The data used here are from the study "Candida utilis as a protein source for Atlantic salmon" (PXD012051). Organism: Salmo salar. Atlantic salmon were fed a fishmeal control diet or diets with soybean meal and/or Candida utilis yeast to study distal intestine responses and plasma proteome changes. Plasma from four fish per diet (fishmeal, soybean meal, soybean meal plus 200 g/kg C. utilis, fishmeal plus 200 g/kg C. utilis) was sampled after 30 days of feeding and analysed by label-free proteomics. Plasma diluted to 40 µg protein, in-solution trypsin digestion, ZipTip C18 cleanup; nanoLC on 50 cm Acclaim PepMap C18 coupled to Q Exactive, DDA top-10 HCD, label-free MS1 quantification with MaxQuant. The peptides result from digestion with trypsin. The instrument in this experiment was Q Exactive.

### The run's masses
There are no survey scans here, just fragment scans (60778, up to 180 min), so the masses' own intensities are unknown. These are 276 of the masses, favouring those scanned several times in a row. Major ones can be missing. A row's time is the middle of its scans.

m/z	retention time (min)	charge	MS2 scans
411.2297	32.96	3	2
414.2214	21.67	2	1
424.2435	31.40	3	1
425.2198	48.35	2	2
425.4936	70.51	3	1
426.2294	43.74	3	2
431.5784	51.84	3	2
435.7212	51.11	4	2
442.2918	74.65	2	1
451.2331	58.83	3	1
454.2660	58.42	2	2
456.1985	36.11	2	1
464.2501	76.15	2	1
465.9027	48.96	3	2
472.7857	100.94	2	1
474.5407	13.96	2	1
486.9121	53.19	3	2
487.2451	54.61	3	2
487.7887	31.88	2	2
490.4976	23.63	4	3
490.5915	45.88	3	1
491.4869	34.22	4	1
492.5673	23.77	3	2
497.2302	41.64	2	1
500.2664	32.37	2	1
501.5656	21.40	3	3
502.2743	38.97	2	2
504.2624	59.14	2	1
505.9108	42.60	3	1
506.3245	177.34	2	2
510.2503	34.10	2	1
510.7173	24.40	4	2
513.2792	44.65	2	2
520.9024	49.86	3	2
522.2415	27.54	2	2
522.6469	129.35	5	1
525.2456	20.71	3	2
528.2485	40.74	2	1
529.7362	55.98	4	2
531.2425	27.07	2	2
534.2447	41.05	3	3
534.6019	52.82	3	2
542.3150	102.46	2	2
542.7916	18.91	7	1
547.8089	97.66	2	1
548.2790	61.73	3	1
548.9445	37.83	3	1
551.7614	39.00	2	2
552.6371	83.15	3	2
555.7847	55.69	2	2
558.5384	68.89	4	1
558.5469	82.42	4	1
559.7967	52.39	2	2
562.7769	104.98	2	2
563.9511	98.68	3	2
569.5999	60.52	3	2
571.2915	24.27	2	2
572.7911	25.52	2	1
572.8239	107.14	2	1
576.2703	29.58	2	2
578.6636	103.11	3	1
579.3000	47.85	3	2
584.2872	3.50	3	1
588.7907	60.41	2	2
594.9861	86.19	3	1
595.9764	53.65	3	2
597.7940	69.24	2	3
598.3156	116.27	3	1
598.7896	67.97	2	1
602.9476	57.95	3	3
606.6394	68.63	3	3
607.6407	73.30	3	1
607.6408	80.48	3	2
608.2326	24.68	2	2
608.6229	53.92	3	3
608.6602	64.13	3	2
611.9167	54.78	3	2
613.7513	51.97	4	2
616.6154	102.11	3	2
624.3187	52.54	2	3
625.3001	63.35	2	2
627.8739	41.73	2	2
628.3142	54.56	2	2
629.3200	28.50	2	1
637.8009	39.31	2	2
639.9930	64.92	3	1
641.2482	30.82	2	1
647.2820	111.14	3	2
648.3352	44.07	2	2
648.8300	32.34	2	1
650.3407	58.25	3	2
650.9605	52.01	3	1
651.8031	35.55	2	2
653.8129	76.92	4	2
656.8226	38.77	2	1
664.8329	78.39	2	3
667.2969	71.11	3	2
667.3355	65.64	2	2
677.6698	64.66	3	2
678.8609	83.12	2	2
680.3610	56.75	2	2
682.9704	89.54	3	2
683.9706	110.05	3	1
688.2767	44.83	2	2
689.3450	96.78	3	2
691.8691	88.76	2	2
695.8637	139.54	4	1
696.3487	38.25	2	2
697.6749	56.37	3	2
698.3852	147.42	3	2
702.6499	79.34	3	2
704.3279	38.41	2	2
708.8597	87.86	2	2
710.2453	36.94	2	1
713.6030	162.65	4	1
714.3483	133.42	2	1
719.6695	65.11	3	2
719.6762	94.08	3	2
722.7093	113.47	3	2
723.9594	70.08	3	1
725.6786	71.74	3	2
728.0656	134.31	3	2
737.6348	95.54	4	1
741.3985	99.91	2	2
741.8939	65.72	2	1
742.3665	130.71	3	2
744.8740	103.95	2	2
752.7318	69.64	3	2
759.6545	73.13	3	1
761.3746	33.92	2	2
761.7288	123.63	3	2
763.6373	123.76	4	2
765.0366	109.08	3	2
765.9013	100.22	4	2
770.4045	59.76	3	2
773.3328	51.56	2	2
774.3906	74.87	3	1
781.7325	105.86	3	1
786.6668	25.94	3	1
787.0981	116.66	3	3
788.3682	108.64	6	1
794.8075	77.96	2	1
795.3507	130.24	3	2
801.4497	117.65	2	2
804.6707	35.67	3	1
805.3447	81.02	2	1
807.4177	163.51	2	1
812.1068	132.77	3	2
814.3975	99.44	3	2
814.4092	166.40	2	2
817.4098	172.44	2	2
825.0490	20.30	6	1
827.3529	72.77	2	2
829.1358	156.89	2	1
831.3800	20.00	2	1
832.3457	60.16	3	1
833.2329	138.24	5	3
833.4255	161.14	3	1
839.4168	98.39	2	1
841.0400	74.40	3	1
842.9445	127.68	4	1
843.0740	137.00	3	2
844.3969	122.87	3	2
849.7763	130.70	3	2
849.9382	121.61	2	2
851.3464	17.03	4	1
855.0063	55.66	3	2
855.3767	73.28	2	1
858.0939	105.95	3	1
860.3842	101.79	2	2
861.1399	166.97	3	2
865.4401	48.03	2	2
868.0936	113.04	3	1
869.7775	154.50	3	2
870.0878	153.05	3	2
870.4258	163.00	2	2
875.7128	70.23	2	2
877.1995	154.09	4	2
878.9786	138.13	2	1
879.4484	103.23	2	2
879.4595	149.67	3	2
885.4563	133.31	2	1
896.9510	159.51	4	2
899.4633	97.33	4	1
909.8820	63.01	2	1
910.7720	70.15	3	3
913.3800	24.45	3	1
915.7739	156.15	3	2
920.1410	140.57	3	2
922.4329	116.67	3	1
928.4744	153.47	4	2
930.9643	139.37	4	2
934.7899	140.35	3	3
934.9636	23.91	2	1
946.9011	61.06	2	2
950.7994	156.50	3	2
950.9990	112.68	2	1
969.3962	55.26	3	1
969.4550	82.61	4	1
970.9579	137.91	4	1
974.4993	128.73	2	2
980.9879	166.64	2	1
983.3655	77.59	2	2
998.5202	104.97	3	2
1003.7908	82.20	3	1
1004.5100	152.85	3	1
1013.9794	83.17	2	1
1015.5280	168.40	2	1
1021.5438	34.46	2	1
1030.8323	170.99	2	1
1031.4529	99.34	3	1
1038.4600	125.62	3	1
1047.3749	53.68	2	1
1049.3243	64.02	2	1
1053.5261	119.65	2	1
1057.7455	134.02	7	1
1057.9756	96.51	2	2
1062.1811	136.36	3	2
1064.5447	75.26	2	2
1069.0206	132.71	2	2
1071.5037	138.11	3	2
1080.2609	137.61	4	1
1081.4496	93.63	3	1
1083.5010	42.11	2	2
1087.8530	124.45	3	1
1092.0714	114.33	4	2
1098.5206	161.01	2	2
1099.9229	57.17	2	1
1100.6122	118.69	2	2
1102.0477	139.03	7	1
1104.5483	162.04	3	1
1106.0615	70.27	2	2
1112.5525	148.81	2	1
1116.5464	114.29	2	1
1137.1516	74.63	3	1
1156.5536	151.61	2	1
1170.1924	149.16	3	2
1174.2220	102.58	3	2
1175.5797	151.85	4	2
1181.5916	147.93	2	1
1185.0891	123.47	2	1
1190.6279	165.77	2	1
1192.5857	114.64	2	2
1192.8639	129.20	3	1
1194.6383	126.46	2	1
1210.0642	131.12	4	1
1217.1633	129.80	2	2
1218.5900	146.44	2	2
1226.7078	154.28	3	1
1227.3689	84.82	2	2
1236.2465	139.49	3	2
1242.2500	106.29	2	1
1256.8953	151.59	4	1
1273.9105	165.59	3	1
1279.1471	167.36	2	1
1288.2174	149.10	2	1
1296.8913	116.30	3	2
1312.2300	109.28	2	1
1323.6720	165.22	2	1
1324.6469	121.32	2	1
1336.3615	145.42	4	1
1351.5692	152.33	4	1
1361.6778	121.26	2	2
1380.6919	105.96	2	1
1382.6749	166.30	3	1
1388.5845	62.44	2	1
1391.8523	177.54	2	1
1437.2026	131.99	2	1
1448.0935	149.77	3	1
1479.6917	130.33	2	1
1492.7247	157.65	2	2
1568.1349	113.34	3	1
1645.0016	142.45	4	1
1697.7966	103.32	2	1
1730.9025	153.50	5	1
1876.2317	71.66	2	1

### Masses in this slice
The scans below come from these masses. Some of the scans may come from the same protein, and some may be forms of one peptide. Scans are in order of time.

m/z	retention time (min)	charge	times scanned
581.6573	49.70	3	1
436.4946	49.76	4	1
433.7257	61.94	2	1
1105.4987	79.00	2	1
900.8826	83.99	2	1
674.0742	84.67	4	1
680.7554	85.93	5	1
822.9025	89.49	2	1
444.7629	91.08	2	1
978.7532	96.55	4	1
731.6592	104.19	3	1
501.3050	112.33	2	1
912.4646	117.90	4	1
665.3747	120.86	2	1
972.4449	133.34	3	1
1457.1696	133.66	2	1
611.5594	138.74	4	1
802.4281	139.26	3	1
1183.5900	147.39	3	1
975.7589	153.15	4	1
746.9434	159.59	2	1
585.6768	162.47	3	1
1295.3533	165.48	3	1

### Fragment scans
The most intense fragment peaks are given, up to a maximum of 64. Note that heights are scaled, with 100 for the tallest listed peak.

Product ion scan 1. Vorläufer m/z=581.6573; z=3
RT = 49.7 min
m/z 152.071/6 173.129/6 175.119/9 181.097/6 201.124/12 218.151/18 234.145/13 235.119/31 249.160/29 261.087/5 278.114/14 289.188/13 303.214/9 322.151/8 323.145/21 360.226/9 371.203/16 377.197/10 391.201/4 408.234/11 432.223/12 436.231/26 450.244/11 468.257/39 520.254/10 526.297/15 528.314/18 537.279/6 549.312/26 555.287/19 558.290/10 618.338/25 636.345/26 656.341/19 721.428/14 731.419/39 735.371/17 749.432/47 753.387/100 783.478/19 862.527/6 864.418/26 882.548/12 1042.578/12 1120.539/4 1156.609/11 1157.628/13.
Rank 1: GQHILSLIQPTSPHSK - 99%
From: a variant or close relative of Alpha-2-macroglobulin isoform X2 (LOC106612536, A0ABM3FAW6)
Peak labels: 173.129 internal LS-28, 201.124 internal LS, 234.145 y2, 235.119 internal PH, 322.151 internal SPH, 323.145 b3, 371.203 y3, 377.197 y7^2+, 408.234 a4, 432.223 y8-18^2+, 436.231 b4, 450.244 y4-18, 468.257 y4, 520.254 internal PTSPH, 537.279 y5-18, 549.312 b5, 555.287 y5, 618.338 b6-18, 636.345 b6, 656.341 y6, 731.419 b7-18, 735.371 y7-18, 749.432 b7, 753.387 y7, 864.418 y8-17

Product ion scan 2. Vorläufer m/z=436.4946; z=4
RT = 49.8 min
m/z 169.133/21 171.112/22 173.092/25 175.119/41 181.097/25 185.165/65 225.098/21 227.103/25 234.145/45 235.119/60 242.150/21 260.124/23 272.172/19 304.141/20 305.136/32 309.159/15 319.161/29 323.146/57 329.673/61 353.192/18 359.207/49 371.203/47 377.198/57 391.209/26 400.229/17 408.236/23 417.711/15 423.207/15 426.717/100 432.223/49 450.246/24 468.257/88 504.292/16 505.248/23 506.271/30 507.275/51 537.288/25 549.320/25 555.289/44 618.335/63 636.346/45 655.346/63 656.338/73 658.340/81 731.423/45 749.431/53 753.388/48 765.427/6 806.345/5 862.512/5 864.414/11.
The same neutral mass as scan 1, in a different charge state and at about the same time. Recurring here: scan 1's b7, y2, y3, y4, y5, y6, y7 and y7^2+.
Rank 1: GQHILSLIQPTSPHSK - 99%
From: a variant or close relative of Alpha-2-macroglobulin isoform X2 (LOC106612536, A0ABM3FAW6)
Peak labels: 225.098 internal HS, 234.145 y2, 235.119 internal PH, 242.150 internal IQ, 305.136 b3-18, 323.146 b3, 353.192 y3-18, 371.203 y3, 377.198 y7^2+, 432.223 y8-18^2+, 450.246 y4-18, 468.257 y4, 549.320 b5, 555.289 y5, 618.335 b6-18, 636.346 b6, 656.338 y6, 731.423 b7-18, 749.431 b7, 753.388 y7, 862.512 b8, 864.414 y8-17

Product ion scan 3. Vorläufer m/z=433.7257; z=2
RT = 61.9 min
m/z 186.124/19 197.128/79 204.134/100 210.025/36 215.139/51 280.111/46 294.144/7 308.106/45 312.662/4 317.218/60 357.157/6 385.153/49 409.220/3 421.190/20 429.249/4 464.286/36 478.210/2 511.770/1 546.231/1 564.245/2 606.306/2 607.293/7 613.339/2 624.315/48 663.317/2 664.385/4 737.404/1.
Rank 1: EIC[Carbamidomethyl]FLGK - 99%
From: Plasma retinol-binding protein II (LOC106578982, A0A1S3NEB8)
Peak labels: 186.124 y2-18, 204.134 y2, 215.139 a2, 280.111 internal C[Carbamidomethyl]F-28, 308.106 internal C[Carbamidomethyl]F, 312.662 y5^2+, 317.218 y3, 385.153 b3-18, 421.190 internal IC[Carbamidomethyl]F, 464.286 y4, 478.210 internal C[Carbamidomethyl]FLG, 607.293 y5-17, 624.315 y5, 663.317 b5, 737.404 y6

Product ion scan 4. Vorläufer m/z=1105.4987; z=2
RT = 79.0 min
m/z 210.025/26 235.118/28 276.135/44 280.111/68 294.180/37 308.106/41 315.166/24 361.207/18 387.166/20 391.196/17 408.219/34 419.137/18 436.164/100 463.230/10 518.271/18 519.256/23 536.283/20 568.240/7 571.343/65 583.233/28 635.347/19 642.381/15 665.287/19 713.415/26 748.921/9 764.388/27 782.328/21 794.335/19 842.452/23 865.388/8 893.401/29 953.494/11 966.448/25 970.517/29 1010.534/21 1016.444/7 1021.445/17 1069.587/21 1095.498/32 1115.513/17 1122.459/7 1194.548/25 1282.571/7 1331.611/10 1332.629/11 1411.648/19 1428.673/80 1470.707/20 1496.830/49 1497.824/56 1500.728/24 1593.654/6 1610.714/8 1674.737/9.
Rank 1: C[Carbamidomethyl]FQFQAPHVESDEVQNFK - 99%
From: Alpha-2-macroglobulin isoform X2 (LOC106612536, A0ABM3FAW6)
Peak labels: 235.118 internal PH, 276.135 internal FQ, 280.111 a2, 294.180 y2, 308.106 b2, 391.196 y3-17, 408.219 y3, 419.137 b3-17, 436.164 b3, 463.230 internal PHVE, 518.271 y4-18, 519.256 y4-17, 536.283 y4, 583.233 b4, 635.347 y5, 665.287 internal PHVESD, 764.388 y6, 782.328 b6, 966.448 y8, 1016.444 b8, 1095.498 y9, 1115.513 b9, 1194.548 y10, 1331.611 y11, 1411.648 y12-17, 1428.673 y12, 1610.714 y14-17, 1674.737 b14

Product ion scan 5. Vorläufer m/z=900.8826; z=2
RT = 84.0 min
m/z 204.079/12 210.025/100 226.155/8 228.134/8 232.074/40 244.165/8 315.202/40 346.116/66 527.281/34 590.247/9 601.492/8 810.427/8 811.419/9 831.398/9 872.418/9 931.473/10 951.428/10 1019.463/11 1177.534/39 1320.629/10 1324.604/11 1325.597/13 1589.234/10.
Rank 1: C[Carbamidomethyl]ANMFGTFEDTPDPAK - 90%
From: Plasma retinol-binding protein II (LOC106578982, A0A1S3NEB8)
Peak labels: 204.079 a2, 232.074 b2, 315.202 y3, 346.116 b3, 527.281 y5, 1019.463 y9, 1177.534 y11, 1324.604 y12, 1325.597 y12 isotope

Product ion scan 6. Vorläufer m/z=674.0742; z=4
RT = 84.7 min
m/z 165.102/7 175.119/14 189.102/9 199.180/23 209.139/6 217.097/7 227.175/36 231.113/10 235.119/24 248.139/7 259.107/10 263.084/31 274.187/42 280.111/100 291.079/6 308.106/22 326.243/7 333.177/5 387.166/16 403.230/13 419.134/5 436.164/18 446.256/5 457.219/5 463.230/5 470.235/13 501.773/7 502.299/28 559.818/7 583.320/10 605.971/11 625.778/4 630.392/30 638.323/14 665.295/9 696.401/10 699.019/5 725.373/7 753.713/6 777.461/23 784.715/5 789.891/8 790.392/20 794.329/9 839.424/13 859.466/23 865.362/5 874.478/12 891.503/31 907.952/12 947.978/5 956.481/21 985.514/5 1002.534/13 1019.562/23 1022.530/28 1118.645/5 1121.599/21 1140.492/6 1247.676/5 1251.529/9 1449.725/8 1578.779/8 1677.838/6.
Against scan 4, this peptide measures about 483.28 Da heavier. Recurring here: scan 4's b2 and b3. Moved by the same mass: that scan's y2 to 777.461 (y6 here), y3 to 891.503 (y7 here), y4 to 1019.562 (y8 here), y6 to 1247.676 (y10 here), y8 to 1449.725 (y12 here).
Rank 1: C[Carbamidomethyl]FQFQAPHVESDEVQNFKVEVR - 99%
From: Alpha-2-macroglobulin isoform X2 (LOC106612536, A0ABM3FAW6)
Peak labels: 175.119 y1, 235.119 internal PH, 274.187 y2, 280.111 a2, 308.106 b2, 403.230 y3, 419.134 b3-17, 436.164 b3, 446.256 y7^2+, 463.230 internal PHVE, 501.773 y8-17^2+, 502.299 y4, 559.818 y9^2+, 630.392 y5, 725.373 y12^2+, 777.461 y6, 789.891 y13^2+, 839.424 y14^2+, 874.478 y7-17, 891.503 y7, 907.952 y15^2+, 956.481 y16^2+, 1002.534 y8-17, 1019.562 y8, 1247.676 y10, 1449.725 y12, 1578.779 y13, 1677.838 y14
Likely also present: LLVYYILHGEK, charge 2, m/z 674.39; its peaks: 227.175 b2, 326.243 b3, 333.177 y3, 470.235 y4, 583.320 y5, 696.401 y6, 859.466 y7, 1022.530 y8, 1121.599 y9

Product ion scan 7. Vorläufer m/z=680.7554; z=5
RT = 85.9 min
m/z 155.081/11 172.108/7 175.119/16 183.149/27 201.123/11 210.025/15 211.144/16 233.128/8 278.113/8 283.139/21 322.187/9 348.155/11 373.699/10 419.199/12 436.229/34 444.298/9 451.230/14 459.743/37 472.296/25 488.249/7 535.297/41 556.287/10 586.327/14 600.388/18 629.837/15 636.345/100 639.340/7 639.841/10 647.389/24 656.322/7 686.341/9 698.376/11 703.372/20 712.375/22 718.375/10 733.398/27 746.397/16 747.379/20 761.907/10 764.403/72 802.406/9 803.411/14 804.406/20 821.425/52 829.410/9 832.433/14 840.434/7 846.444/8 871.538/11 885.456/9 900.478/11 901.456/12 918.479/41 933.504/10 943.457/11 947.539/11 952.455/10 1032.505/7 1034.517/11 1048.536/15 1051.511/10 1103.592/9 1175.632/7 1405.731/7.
Rank 1: KVMIKPYSPMTFVQTDKPIYNPGQTVNFR - 99%
From: a variant or close relative of Alpha-2-macroglobulin isoform X2 (LOC106612536, A0ABM3FAW6)
Peak labels: 155.081 internal PG, 175.119 y1, 201.123 internal TV, 211.144 b2-17, 278.113 internal YN, 283.139 internal PGQ, 322.187 y2, 348.155 internal PYS, 373.699 y6-18^2+, 419.199 y3-17, 436.229 y3, 444.298 a4, 451.230 y8-17^2+, 459.743 y8^2+, 472.296 b4, 488.249 internal PIYN, 535.297 y4, 600.388 b5, 629.837 b11-18^2+, 636.345 y5, 712.375 b12^2+, 746.397 y6-18, 747.379 y6-17, 761.907 b13^2+, 764.403 y6, 803.411 y7-18, 804.406 y7-17, 821.425 y7, 901.456 y8-17, 918.479 y8, 947.539 b8, 1175.632 b10, 1405.731 y12

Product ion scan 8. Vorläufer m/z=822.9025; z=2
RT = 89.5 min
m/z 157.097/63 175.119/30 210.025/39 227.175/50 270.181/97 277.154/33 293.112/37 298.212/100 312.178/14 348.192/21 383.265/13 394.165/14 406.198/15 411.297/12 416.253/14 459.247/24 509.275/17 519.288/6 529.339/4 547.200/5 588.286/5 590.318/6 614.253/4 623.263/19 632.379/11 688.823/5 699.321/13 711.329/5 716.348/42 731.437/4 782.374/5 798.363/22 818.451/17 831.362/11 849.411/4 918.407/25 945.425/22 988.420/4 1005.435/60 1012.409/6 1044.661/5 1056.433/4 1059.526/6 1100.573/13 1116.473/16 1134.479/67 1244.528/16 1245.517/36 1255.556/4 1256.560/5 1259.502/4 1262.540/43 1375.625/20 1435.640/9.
Rank 1: [Carbamyl]-ILLQESSDQEFHR - 90%
From: Alpha-2-macroglobulin isoform X2 (LOC106612536, A0ABM3FAW6)
Peak labels: 157.097 b1, 175.119 y1, 227.175 internal LL, 270.181 b2, 312.178 y2, 383.265 b3, 459.247 y3, 588.286 y4, 623.263 y10-17^2+, 699.321 y5-17, 716.348 y5, 918.407 y7, 988.420 y8-17, 1005.435 y8, 1116.473 y9-18, 1134.479 y9, 1244.528 y10-18, 1245.517 y10-17, 1262.540 y10, 1375.625 y11

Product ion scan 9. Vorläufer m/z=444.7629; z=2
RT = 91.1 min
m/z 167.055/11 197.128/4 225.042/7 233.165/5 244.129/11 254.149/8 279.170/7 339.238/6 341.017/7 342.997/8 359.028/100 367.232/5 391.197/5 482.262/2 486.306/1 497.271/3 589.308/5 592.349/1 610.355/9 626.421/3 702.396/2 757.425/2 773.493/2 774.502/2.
Rank 1: KDPVGLFL - 98%
From: Plasma retinol-binding protein II (LOC106578982, A0A1S3NEB8)
Peak labels: 244.129 b2, 279.170 y2, 497.271 b5, 592.349 b6-18, 610.355 b6, 757.425 b7

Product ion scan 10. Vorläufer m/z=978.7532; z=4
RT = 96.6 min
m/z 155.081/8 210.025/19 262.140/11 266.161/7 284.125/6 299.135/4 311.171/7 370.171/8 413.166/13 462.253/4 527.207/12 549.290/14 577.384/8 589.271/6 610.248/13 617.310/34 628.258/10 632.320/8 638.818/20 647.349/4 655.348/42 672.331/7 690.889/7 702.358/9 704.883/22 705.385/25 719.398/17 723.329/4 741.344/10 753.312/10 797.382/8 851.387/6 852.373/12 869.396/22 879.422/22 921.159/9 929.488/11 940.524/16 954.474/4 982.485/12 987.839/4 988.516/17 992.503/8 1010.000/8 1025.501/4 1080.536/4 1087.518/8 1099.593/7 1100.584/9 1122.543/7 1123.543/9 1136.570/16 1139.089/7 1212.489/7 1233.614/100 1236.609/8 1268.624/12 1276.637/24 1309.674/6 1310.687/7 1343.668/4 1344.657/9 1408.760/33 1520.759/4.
Rank 1: HKVLVEFSPSNAVPGEENTLQLSAQPGSLC[Carbamidomethyl]GLSTVDK picked at isotope +3 - 85%
From: a variant or close relative of Alpha-2-macroglobulin isoform X2 (LOC106612536, A0ABM3FAW6)
Peak labels: 155.081 internal PG, 262.140 y2, 266.161 b2, 284.125 internal PGE, 299.135 internal PSN, 370.171 internal PSNA, 413.166 internal PGEE, 462.253 y4, 527.207 internal PGEEN, 549.290 y5, 577.384 b5, 617.310 y12^2+, 628.258 internal PGEENT, 655.348 b12^2+, 672.331 y13-18^2+, 702.358 y7-17, 704.883 b13^2+, 705.385 b13^2+ isotope, 719.398 y7, 879.422 y8, 940.524 b8, 992.503 y9, 1010.000 b19-17^2+, 1136.570 y11, 1139.089 b21^2+, 1233.614 y12, 1309.674 b12, 1310.687 b12 isotope, 1343.668 y13-18, 1344.657 y13-17, 1408.760 b13

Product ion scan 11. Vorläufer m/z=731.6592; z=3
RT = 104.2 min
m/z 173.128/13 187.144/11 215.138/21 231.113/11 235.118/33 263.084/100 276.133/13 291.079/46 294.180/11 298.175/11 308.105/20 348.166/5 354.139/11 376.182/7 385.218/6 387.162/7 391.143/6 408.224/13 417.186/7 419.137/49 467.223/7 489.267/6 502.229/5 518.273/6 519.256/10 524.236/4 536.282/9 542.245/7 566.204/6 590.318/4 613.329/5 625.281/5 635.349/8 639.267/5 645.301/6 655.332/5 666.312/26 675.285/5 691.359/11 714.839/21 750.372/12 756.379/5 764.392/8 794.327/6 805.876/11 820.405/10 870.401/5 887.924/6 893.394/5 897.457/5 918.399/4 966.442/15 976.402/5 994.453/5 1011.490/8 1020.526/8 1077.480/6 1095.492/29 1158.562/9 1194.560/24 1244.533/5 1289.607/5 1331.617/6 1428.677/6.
Relative to scan 4, the neutral mass is about 17.03 Da lighter. The peaks in common include that scan's y4, y5, y6, y8, y9, y10, y11 and y12. Moved by the same mass: scan 4's b2 to 291.079, b3 to 419.137, b4 to 566.204.
Rank 1: C[Pyro-carbamidomethyl]FQFQAPHVESDEVQNFK - 75%
From: Alpha-2-macroglobulin isoform X2 (LOC106612536, A0ABM3FAW6), if the peptide is right
Peak labels: 235.118 internal PH, 263.084 a2, 276.133 internal FQ, 291.079 b2, 294.180 y2, 391.143 a3, 408.224 y3, 419.137 b3, 518.273 y4-18, 519.256 y4-17, 536.282 y4, 566.204 b4, 635.349 y5, 666.312 y11^2+, 714.839 y12^2+, 764.392 y6, 805.876 y14-17^2+, 887.924 y15^2+, 966.442 y8, 1077.480 y9-18, 1095.492 y9, 1194.560 y10, 1331.617 y11, 1428.677 y12

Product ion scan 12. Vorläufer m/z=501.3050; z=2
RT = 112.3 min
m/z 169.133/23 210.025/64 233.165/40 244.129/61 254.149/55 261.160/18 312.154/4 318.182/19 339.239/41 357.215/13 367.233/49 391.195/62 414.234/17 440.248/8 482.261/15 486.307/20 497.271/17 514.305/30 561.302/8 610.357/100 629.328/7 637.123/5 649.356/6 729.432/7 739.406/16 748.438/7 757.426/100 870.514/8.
Compared with scan 9, this peptide measures about 113.08 Da heavier. Recurring here: that scan's b2, b5, b6 and b7.
Rank 1: KDPVGLFLL - 99%
From: Plasma retinol-binding protein II (LOC106578982, A0A1S3NEB8)
Peak labels: 244.129 b2, 254.149 internal PVG, 312.154 internal DPV, 318.182 internal GLF, 367.233 internal PVGL, 440.248 b4, 497.271 b5, 514.305 internal PVGLF, 610.357 b6, 729.432 a7, 739.406 b7-18, 757.426 b7, 870.514 b8

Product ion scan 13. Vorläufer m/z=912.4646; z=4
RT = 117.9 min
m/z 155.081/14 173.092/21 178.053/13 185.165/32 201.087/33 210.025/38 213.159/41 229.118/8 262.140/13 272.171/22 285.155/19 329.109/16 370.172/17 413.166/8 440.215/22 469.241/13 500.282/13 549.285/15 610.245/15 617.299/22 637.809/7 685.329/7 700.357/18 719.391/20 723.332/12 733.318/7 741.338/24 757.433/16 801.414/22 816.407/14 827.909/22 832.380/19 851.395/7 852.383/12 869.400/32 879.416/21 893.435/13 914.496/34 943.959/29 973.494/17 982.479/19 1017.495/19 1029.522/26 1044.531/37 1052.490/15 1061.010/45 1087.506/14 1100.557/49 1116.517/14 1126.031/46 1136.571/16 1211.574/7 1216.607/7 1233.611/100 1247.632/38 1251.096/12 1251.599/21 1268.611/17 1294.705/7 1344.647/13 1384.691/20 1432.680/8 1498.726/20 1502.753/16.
Rank 1: VLVEFSPSNAVPGEENTLQLSAQPGSLC[Carbamidomethyl]GLSTVDK picked at isotope +3 - 80%; or VLVEFSPSNAVPGEEN[Deamidated]TLQLSAQPGSLC[Carbamidomethyl]GLSTVDK picked at isotope +2 - 5%
From: a variant or close relative of Alpha-2-macroglobulin isoform X2 (LOC106612536, A0ABM3FAW6)
Peak labels, taking the likeliest candidate: 185.165 a2, 213.159 b2, 262.140 y2, 285.155 internal NAV, 370.172 internal PSNA, 413.166 internal PGEE, 440.215 y8^2+, 469.241 internal PSNAV, 549.285 y5, 617.299 y12^2+, 719.391 y7, 879.416 y8, 973.494 b9, 1044.531 b10, 1100.557 y21-18^2+, 1136.571 y11, 1233.611 y12, 1251.096 y24^2+, 1251.599 y24^2+ isotope, 1344.647 y13-17

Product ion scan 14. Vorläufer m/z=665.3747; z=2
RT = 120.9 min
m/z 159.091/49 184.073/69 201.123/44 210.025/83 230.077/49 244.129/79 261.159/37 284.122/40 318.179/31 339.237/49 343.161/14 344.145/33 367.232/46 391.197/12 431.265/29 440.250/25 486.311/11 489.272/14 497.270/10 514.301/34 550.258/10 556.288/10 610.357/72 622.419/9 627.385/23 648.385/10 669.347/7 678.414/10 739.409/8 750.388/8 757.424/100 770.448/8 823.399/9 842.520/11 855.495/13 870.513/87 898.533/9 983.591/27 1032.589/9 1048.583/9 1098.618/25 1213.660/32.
Compared with scan 12, the neutral mass is about 328.14 Da heavier. Recurring here: that scan's b2, b4, b5, b6, b7 and b8.
Rank 1: KDPVGLFLLDNV - 99%
From: Plasma retinol-binding protein II (LOC106578982, A0A1S3NEB8)
Peak labels: 244.129 b2, 318.179 internal GLF, 343.161 internal LDN, 367.232 internal PVGL, 431.265 internal GLFL, 440.250 b4, 489.272 internal FLLD, 497.270 b5, 514.301 internal PVGLF, 610.357 b6, 627.385 internal PVGLFL, 739.409 b7-18, 757.424 b7, 870.513 b8, 983.591 b9, 1098.618 b10

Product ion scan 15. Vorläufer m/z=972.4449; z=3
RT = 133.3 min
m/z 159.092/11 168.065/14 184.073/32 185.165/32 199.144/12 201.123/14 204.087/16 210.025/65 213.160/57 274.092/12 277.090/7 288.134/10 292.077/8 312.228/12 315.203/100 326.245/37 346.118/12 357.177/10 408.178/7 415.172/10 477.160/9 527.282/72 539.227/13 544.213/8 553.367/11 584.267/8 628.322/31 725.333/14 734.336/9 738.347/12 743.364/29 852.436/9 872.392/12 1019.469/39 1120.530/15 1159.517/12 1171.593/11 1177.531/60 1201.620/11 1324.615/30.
Compared with scan 5, this peptide measures about 1114.56 Da heavier. Shared peaks include scan 5's y3, y5, y9, y11 and y12.
Rank 1: VIILNNREM[Oxidation]C[Carbamidomethyl]ANM[Oxidation]FGTFEDTPDPAK - 90%
From: a variant or close relative of Plasma retinol-binding protein II (LOC106578982, A0A1S3NEB8)
Peak labels: 185.165 a2, 201.123 y2-17, 213.160 b2, 315.203 y3, 326.245 b3, 346.118 internal C[Carbamidomethyl]AN, 527.282 y5, 553.367 b5, 628.322 y6, 725.333 y7-18, 743.364 y7, 872.392 y8, 1019.469 y9, 1120.530 y10, 1159.517 y11-18, 1177.531 y11, 1324.615 y12

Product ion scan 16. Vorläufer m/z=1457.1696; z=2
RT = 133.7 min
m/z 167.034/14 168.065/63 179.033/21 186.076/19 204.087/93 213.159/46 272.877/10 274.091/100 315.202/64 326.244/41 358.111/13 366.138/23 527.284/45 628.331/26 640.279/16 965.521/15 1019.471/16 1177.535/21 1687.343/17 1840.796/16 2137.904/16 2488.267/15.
Against scan 5, the neutral mass is about 1112.57 Da heavier. The peaks in common include scan 5's y3, y5, y9 and y11.
Rank 1: VIILNNWEMC[Carbamidomethyl]ANMFGTFEDTPDPAK - 90%
From: Plasma retinol-binding protein II (LOC106578982, A0A1S3NEB8)
Peak labels: 213.159 b2, 315.202 y3, 326.244 b3, 527.284 y5, 628.331 y6, 965.521 b8-17, 1019.471 y9, 1177.535 y11

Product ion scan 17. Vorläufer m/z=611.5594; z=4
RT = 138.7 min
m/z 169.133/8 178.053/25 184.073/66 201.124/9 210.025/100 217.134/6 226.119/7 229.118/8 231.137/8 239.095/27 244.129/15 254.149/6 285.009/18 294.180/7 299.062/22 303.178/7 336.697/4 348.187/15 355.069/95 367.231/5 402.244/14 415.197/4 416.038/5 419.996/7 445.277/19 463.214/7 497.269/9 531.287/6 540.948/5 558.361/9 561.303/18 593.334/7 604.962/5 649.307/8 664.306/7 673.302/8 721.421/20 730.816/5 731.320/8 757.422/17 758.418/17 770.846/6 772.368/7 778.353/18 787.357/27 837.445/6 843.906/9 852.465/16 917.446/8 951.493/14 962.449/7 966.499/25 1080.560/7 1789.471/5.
Rank 1: KDPVGLFLLDNVVAQFSVDGSGK plus a calcium ion in place of two protons (+37.947 Da), site not determined - 40%
From: Plasma retinol-binding protein II (LOC106578982, A0A1S3NEB8), if the peptide is right
Peak labels: 226.119 b2-18, 244.129 b2, 348.187 y4, 463.214 y5, 497.269 b5, 593.334 b6-17, 649.307 y7, 730.816 y14^2+, 731.320 y14^2+ isotope, 757.422 b7, 778.353 y15-18^2+, 787.357 y15^2+, 843.906 y16^2+, 917.446 y17^2+

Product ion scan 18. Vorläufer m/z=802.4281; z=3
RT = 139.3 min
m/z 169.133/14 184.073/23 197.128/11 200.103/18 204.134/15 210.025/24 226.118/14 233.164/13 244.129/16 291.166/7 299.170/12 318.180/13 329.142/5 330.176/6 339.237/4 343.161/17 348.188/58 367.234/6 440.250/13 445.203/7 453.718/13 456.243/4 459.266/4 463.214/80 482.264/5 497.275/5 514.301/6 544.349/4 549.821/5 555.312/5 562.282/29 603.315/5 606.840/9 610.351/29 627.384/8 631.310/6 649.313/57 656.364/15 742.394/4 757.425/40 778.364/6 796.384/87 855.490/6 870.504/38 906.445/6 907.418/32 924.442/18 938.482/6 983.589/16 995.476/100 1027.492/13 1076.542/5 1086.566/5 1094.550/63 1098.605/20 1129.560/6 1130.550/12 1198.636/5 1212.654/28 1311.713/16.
Relative to scan 14, the neutral mass is about 1075.53 Da heavier. Recurring here: that scan's b2, b4, b5, b6, b7, b8, b9 and b10.
Rank 1: KDPVGLFLLDNVVAQFSVDGSGK - 99%
From: Plasma retinol-binding protein II (LOC106578982, A0A1S3NEB8)
Peak labels: 169.133 internal PV-28, 197.128 internal PV, 200.103 internal AQ, 204.134 y2, 226.118 b2-18, 244.129 b2, 291.166 y3, 299.170 internal VAQ, 318.180 internal GLF, 330.176 y4-18, 343.161 internal LDN, 348.188 y4, 367.234 internal PVGL, 440.250 b4, 445.203 y5-18, 453.718 y9-18^2+, 456.243 internal LLDN, 463.214 y5, 497.275 b5, 514.301 internal PVGLF, 562.282 y6, 606.840 b11^2+, 610.351 b6, 627.384 internal PVGLFL, 631.310 y7-18, 649.313 y7, 656.364 b12^2+, 757.425 b7, 778.364 y8-18, 796.384 y8, 870.504 b8, 907.418 y9-17, 924.442 y9, 983.589 b9, 995.476 y10, 1076.542 y11-18, 1094.550 y11, 1098.605 b10, 1212.654 b11, 1311.713 b12

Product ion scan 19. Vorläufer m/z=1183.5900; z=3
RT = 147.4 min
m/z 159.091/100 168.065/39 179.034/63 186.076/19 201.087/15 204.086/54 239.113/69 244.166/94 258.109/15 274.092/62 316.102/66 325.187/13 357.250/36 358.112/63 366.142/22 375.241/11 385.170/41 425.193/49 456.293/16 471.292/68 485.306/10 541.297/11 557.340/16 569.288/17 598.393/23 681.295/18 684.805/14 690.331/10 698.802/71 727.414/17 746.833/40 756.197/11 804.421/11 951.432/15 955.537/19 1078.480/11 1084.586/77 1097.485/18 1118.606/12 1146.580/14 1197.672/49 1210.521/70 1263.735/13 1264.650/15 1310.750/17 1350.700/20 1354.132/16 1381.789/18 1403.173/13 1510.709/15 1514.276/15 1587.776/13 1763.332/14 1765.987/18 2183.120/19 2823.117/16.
Rank 1: AEGTEKTDTYNWLLC[Carbamidomethyl]PTGEALIEEVELQLPK picked at isotope +1 - 90%
From: a variant or close relative of Alpha-2-macroglobulin isoform X2 (LOC106612536, A0ABM3FAW6)
Peak labels: 159.091 immonium W, 201.087 b2, 244.166 y2, 258.109 b3, 357.250 y3, 385.170 internal PTGE, 485.306 y4, 569.288 internal PTGEAL, 598.393 y5, 698.802 b12^2+, 746.833 b13-17^2+, 955.537 y8, 1078.480 b10-18, 1084.586 y9, 1197.672 y10, 1210.521 b11, 1310.750 y11, 1381.789 y12

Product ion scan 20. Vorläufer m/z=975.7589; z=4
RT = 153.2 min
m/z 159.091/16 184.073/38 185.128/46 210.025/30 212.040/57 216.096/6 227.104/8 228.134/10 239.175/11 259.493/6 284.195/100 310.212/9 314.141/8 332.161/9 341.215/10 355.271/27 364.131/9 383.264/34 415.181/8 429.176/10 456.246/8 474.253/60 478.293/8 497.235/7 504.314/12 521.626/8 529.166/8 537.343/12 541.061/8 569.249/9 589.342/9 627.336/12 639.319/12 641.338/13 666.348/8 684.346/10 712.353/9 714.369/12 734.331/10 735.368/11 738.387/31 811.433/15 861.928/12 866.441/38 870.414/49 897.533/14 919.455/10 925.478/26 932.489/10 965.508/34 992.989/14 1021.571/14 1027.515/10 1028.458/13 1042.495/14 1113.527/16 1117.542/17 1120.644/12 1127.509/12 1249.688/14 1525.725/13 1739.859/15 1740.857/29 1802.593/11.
Rank 1: LAVVPEMAPLLQVLVYSMLPSETVIAYSM[Oxidation]NFPTEK picked at isotope +3 - 35%; or LAVVPEMAPLLQVLVYSM[Oxidation]LPSETVIAYSMNFPTEK picked at isotope +3 - 20%
From: a variant or close relative of Alpha-2-macroglobulin isoform X2 (LOC106612536, A0ABM3FAW6), if the peptide is right
Peak labels, taking the likeliest candidate: 185.128 b2, 284.195 b3, 332.161 internal SML, 341.215 internal LQV, 355.271 a4, 383.264 b4, 415.181 internal PSET, 429.176 internal PEMA, 456.246 y4-18, 474.253 y4, 627.336 internal PSETVI, 639.319 internal PEMAPL, 735.368 y6, 811.433 b8, 1021.571 b10

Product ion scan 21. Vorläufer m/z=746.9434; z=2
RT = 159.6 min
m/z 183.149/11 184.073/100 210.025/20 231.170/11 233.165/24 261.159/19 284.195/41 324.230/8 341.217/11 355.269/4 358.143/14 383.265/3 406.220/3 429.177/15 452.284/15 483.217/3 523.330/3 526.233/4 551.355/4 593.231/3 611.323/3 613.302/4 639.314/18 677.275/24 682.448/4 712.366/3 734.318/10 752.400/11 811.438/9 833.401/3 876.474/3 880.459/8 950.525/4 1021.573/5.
Rank 1: LAVVPEMAPLLQVL - 90%
From: a variant or close relative of Alpha-2-macroglobulin isoform X2 (LOC106612536, A0ABM3FAW6)
Peak labels: 231.170 y2, 284.195 b3, 341.217 y3-18, 355.269 a4, 383.265 b4, 682.448 y6, 811.438 b8, 1021.573 b10

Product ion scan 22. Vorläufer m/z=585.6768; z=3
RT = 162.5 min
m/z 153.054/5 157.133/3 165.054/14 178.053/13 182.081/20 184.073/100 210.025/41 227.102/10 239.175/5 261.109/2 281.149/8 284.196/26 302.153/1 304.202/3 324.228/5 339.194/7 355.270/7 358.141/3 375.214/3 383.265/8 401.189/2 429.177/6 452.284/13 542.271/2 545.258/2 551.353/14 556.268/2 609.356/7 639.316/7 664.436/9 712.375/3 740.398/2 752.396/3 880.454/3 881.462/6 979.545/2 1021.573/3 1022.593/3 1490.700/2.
Relative to scan 21, this peptide measures about 262.14 Da heavier. The peaks in common include that scan's b3, b4 and b10.
Rank 1: LAVVPEMAPLLQVLVY - 90%
From: a variant or close relative of Alpha-2-macroglobulin isoform X2 (LOC106612536, A0ABM3FAW6)
Peak labels: 157.133 a2, 182.081 y1, 281.149 y2, 284.196 b3, 324.228 internal PLL, 355.270 a4, 358.141 internal PEM, 383.265 b4, 429.177 internal PEMA, 452.284 internal PLLQ, 551.353 internal PLLQV, 609.356 b6, 639.316 internal PEMAPL, 664.436 internal PLLQVL, 740.398 b7, 1021.573 b10

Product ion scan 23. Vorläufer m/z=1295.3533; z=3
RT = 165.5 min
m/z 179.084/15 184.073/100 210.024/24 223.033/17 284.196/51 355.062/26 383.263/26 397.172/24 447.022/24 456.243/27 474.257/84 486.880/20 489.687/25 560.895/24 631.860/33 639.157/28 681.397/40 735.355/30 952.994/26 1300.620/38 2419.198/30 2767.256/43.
Rank 1: LAVVPEMAPLLQVLVYSMLPSETVIAYSMNFPTEK picked at isotope +3 - 60%
From: a variant or close relative of Alpha-2-macroglobulin isoform X2 (LOC106612536, A0ABM3FAW6), if the peptide is right
Peak labels: 284.196 b3, 383.263 b4, 456.243 y4-18, 474.257 y4, 1300.620 y11

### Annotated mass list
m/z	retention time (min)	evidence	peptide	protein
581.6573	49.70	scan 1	GQHILSLIQPTSPHSK	a variant or close relative of Alpha-2-macroglobulin isoform X2 (A0ABM3FAW6)
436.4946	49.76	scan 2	GQHILSLIQPTSPHSK	a variant or close relative of Alpha-2-macroglobulin isoform X2 (A0ABM3FAW6)
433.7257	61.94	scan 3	EIC[Carbamidomethyl]FLGK	Plasma retinol-binding protein II (A0A1S3NEB8)
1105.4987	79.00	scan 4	C[Carbamidomethyl]FQFQAPHVESDEVQNFK	Alpha-2-macroglobulin isoform X2 (A0ABM3FAW6)
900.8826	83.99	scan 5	C[Carbamidomethyl]ANMFGTFEDTPDPAK	Plasma retinol-binding protein II (A0A1S3NEB8)
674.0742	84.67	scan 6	C[Carbamidomethyl]FQFQAPHVESDEVQNFKVEVR	Alpha-2-macroglobulin isoform X2 (A0ABM3FAW6)
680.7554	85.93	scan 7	KVMIKPYSPMTFVQTDKPIYNPGQTVNFR	a variant or close relative of Alpha-2-macroglobulin isoform X2 (A0ABM3FAW6)
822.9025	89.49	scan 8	[Carbamyl]-ILLQESSDQEFHR	Alpha-2-macroglobulin isoform X2 (A0ABM3FAW6)
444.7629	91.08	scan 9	KDPVGLFL	Plasma retinol-binding protein II (A0A1S3NEB8)
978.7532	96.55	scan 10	HKVLVEFSPSNAVPGEENTLQLSAQPGSLC[Carbamidomethyl]GLSTVDK picked at isotope +3	a variant or close relative of Alpha-2-macroglobulin isoform X2 (A0ABM3FAW6)
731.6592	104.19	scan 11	C[Pyro-carbamidomethyl]FQFQAPHVESDEVQNFK (uncertain)	Alpha-2-macroglobulin isoform X2 (A0ABM3FAW6), if the peptide is right
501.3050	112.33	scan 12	KDPVGLFLL	Plasma retinol-binding protein II (A0A1S3NEB8)
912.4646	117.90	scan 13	VLVEFSPSNAVPGEENTLQLSAQPGSLC[Carbamidomethyl]GLSTVDK picked at isotope +3 (uncertain)	a variant or close relative of Alpha-2-macroglobulin isoform X2 (A0ABM3FAW6)
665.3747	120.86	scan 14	KDPVGLFLLDNV	Plasma retinol-binding protein II (A0A1S3NEB8)
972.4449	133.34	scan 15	VIILNNREM[Oxidation]C[Carbamidomethyl]ANM[Oxidation]FGTFEDTPDPAK	a variant or close relative of Plasma retinol-binding protein II (A0A1S3NEB8)
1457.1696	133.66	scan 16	VIILNNWEMC[Carbamidomethyl]ANMFGTFEDTPDPAK	Plasma retinol-binding protein II (A0A1S3NEB8)
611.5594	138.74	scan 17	KDPVGLFLLDNVVAQFSVDGSGK with a calcium ion in place of two protons (+37.947 Da) (unlocalised) (only a guess)	Plasma retinol-binding protein II (A0A1S3NEB8), if the peptide is right
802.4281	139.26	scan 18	KDPVGLFLLDNVVAQFSVDGSGK	Plasma retinol-binding protein II (A0A1S3NEB8)
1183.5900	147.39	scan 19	AEGTEKTDTYNWLLC[Carbamidomethyl]PTGEALIEEVELQLPK picked at isotope +1	a variant or close relative of Alpha-2-macroglobulin isoform X2 (A0ABM3FAW6)
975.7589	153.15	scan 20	LAVVPEMAPLLQVLVYSMLPSETVIAYSM[Oxidation]NFPTEK picked at isotope +3 (only a guess)	a variant or close relative of Alpha-2-macroglobulin isoform X2 (A0ABM3FAW6), if the peptide is right
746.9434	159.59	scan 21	LAVVPEMAPLLQVL	a variant or close relative of Alpha-2-macroglobulin isoform X2 (A0ABM3FAW6)
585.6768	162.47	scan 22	LAVVPEMAPLLQVLVY	a variant or close relative of Alpha-2-macroglobulin isoform X2 (A0ABM3FAW6)
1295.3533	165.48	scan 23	LAVVPEMAPLLQVLVYSMLPSETVIAYSMNFPTEK picked at isotope +3 (uncertain)	a variant or close relative of Alpha-2-macroglobulin isoform X2 (A0ABM3FAW6), if the peptide is right

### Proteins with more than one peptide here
- Scans 1, 2, 4, 6, 7, 8, 10, 13, 19, 21 and 22: 10 peptides of Alpha-2-macroglobulin isoform X2 (LOC106612536, A0ABM3FAW6) or of its close relatives. Scans 11, 20 and 23 may belong here too.
- Scans 3, 5, 9, 12, 14, 15, 16 and 18: 8 peptides of Plasma retinol-binding protein II (LOC106578982, A0A1S3NEB8) or of its close relatives. Scan 17 may belong here too.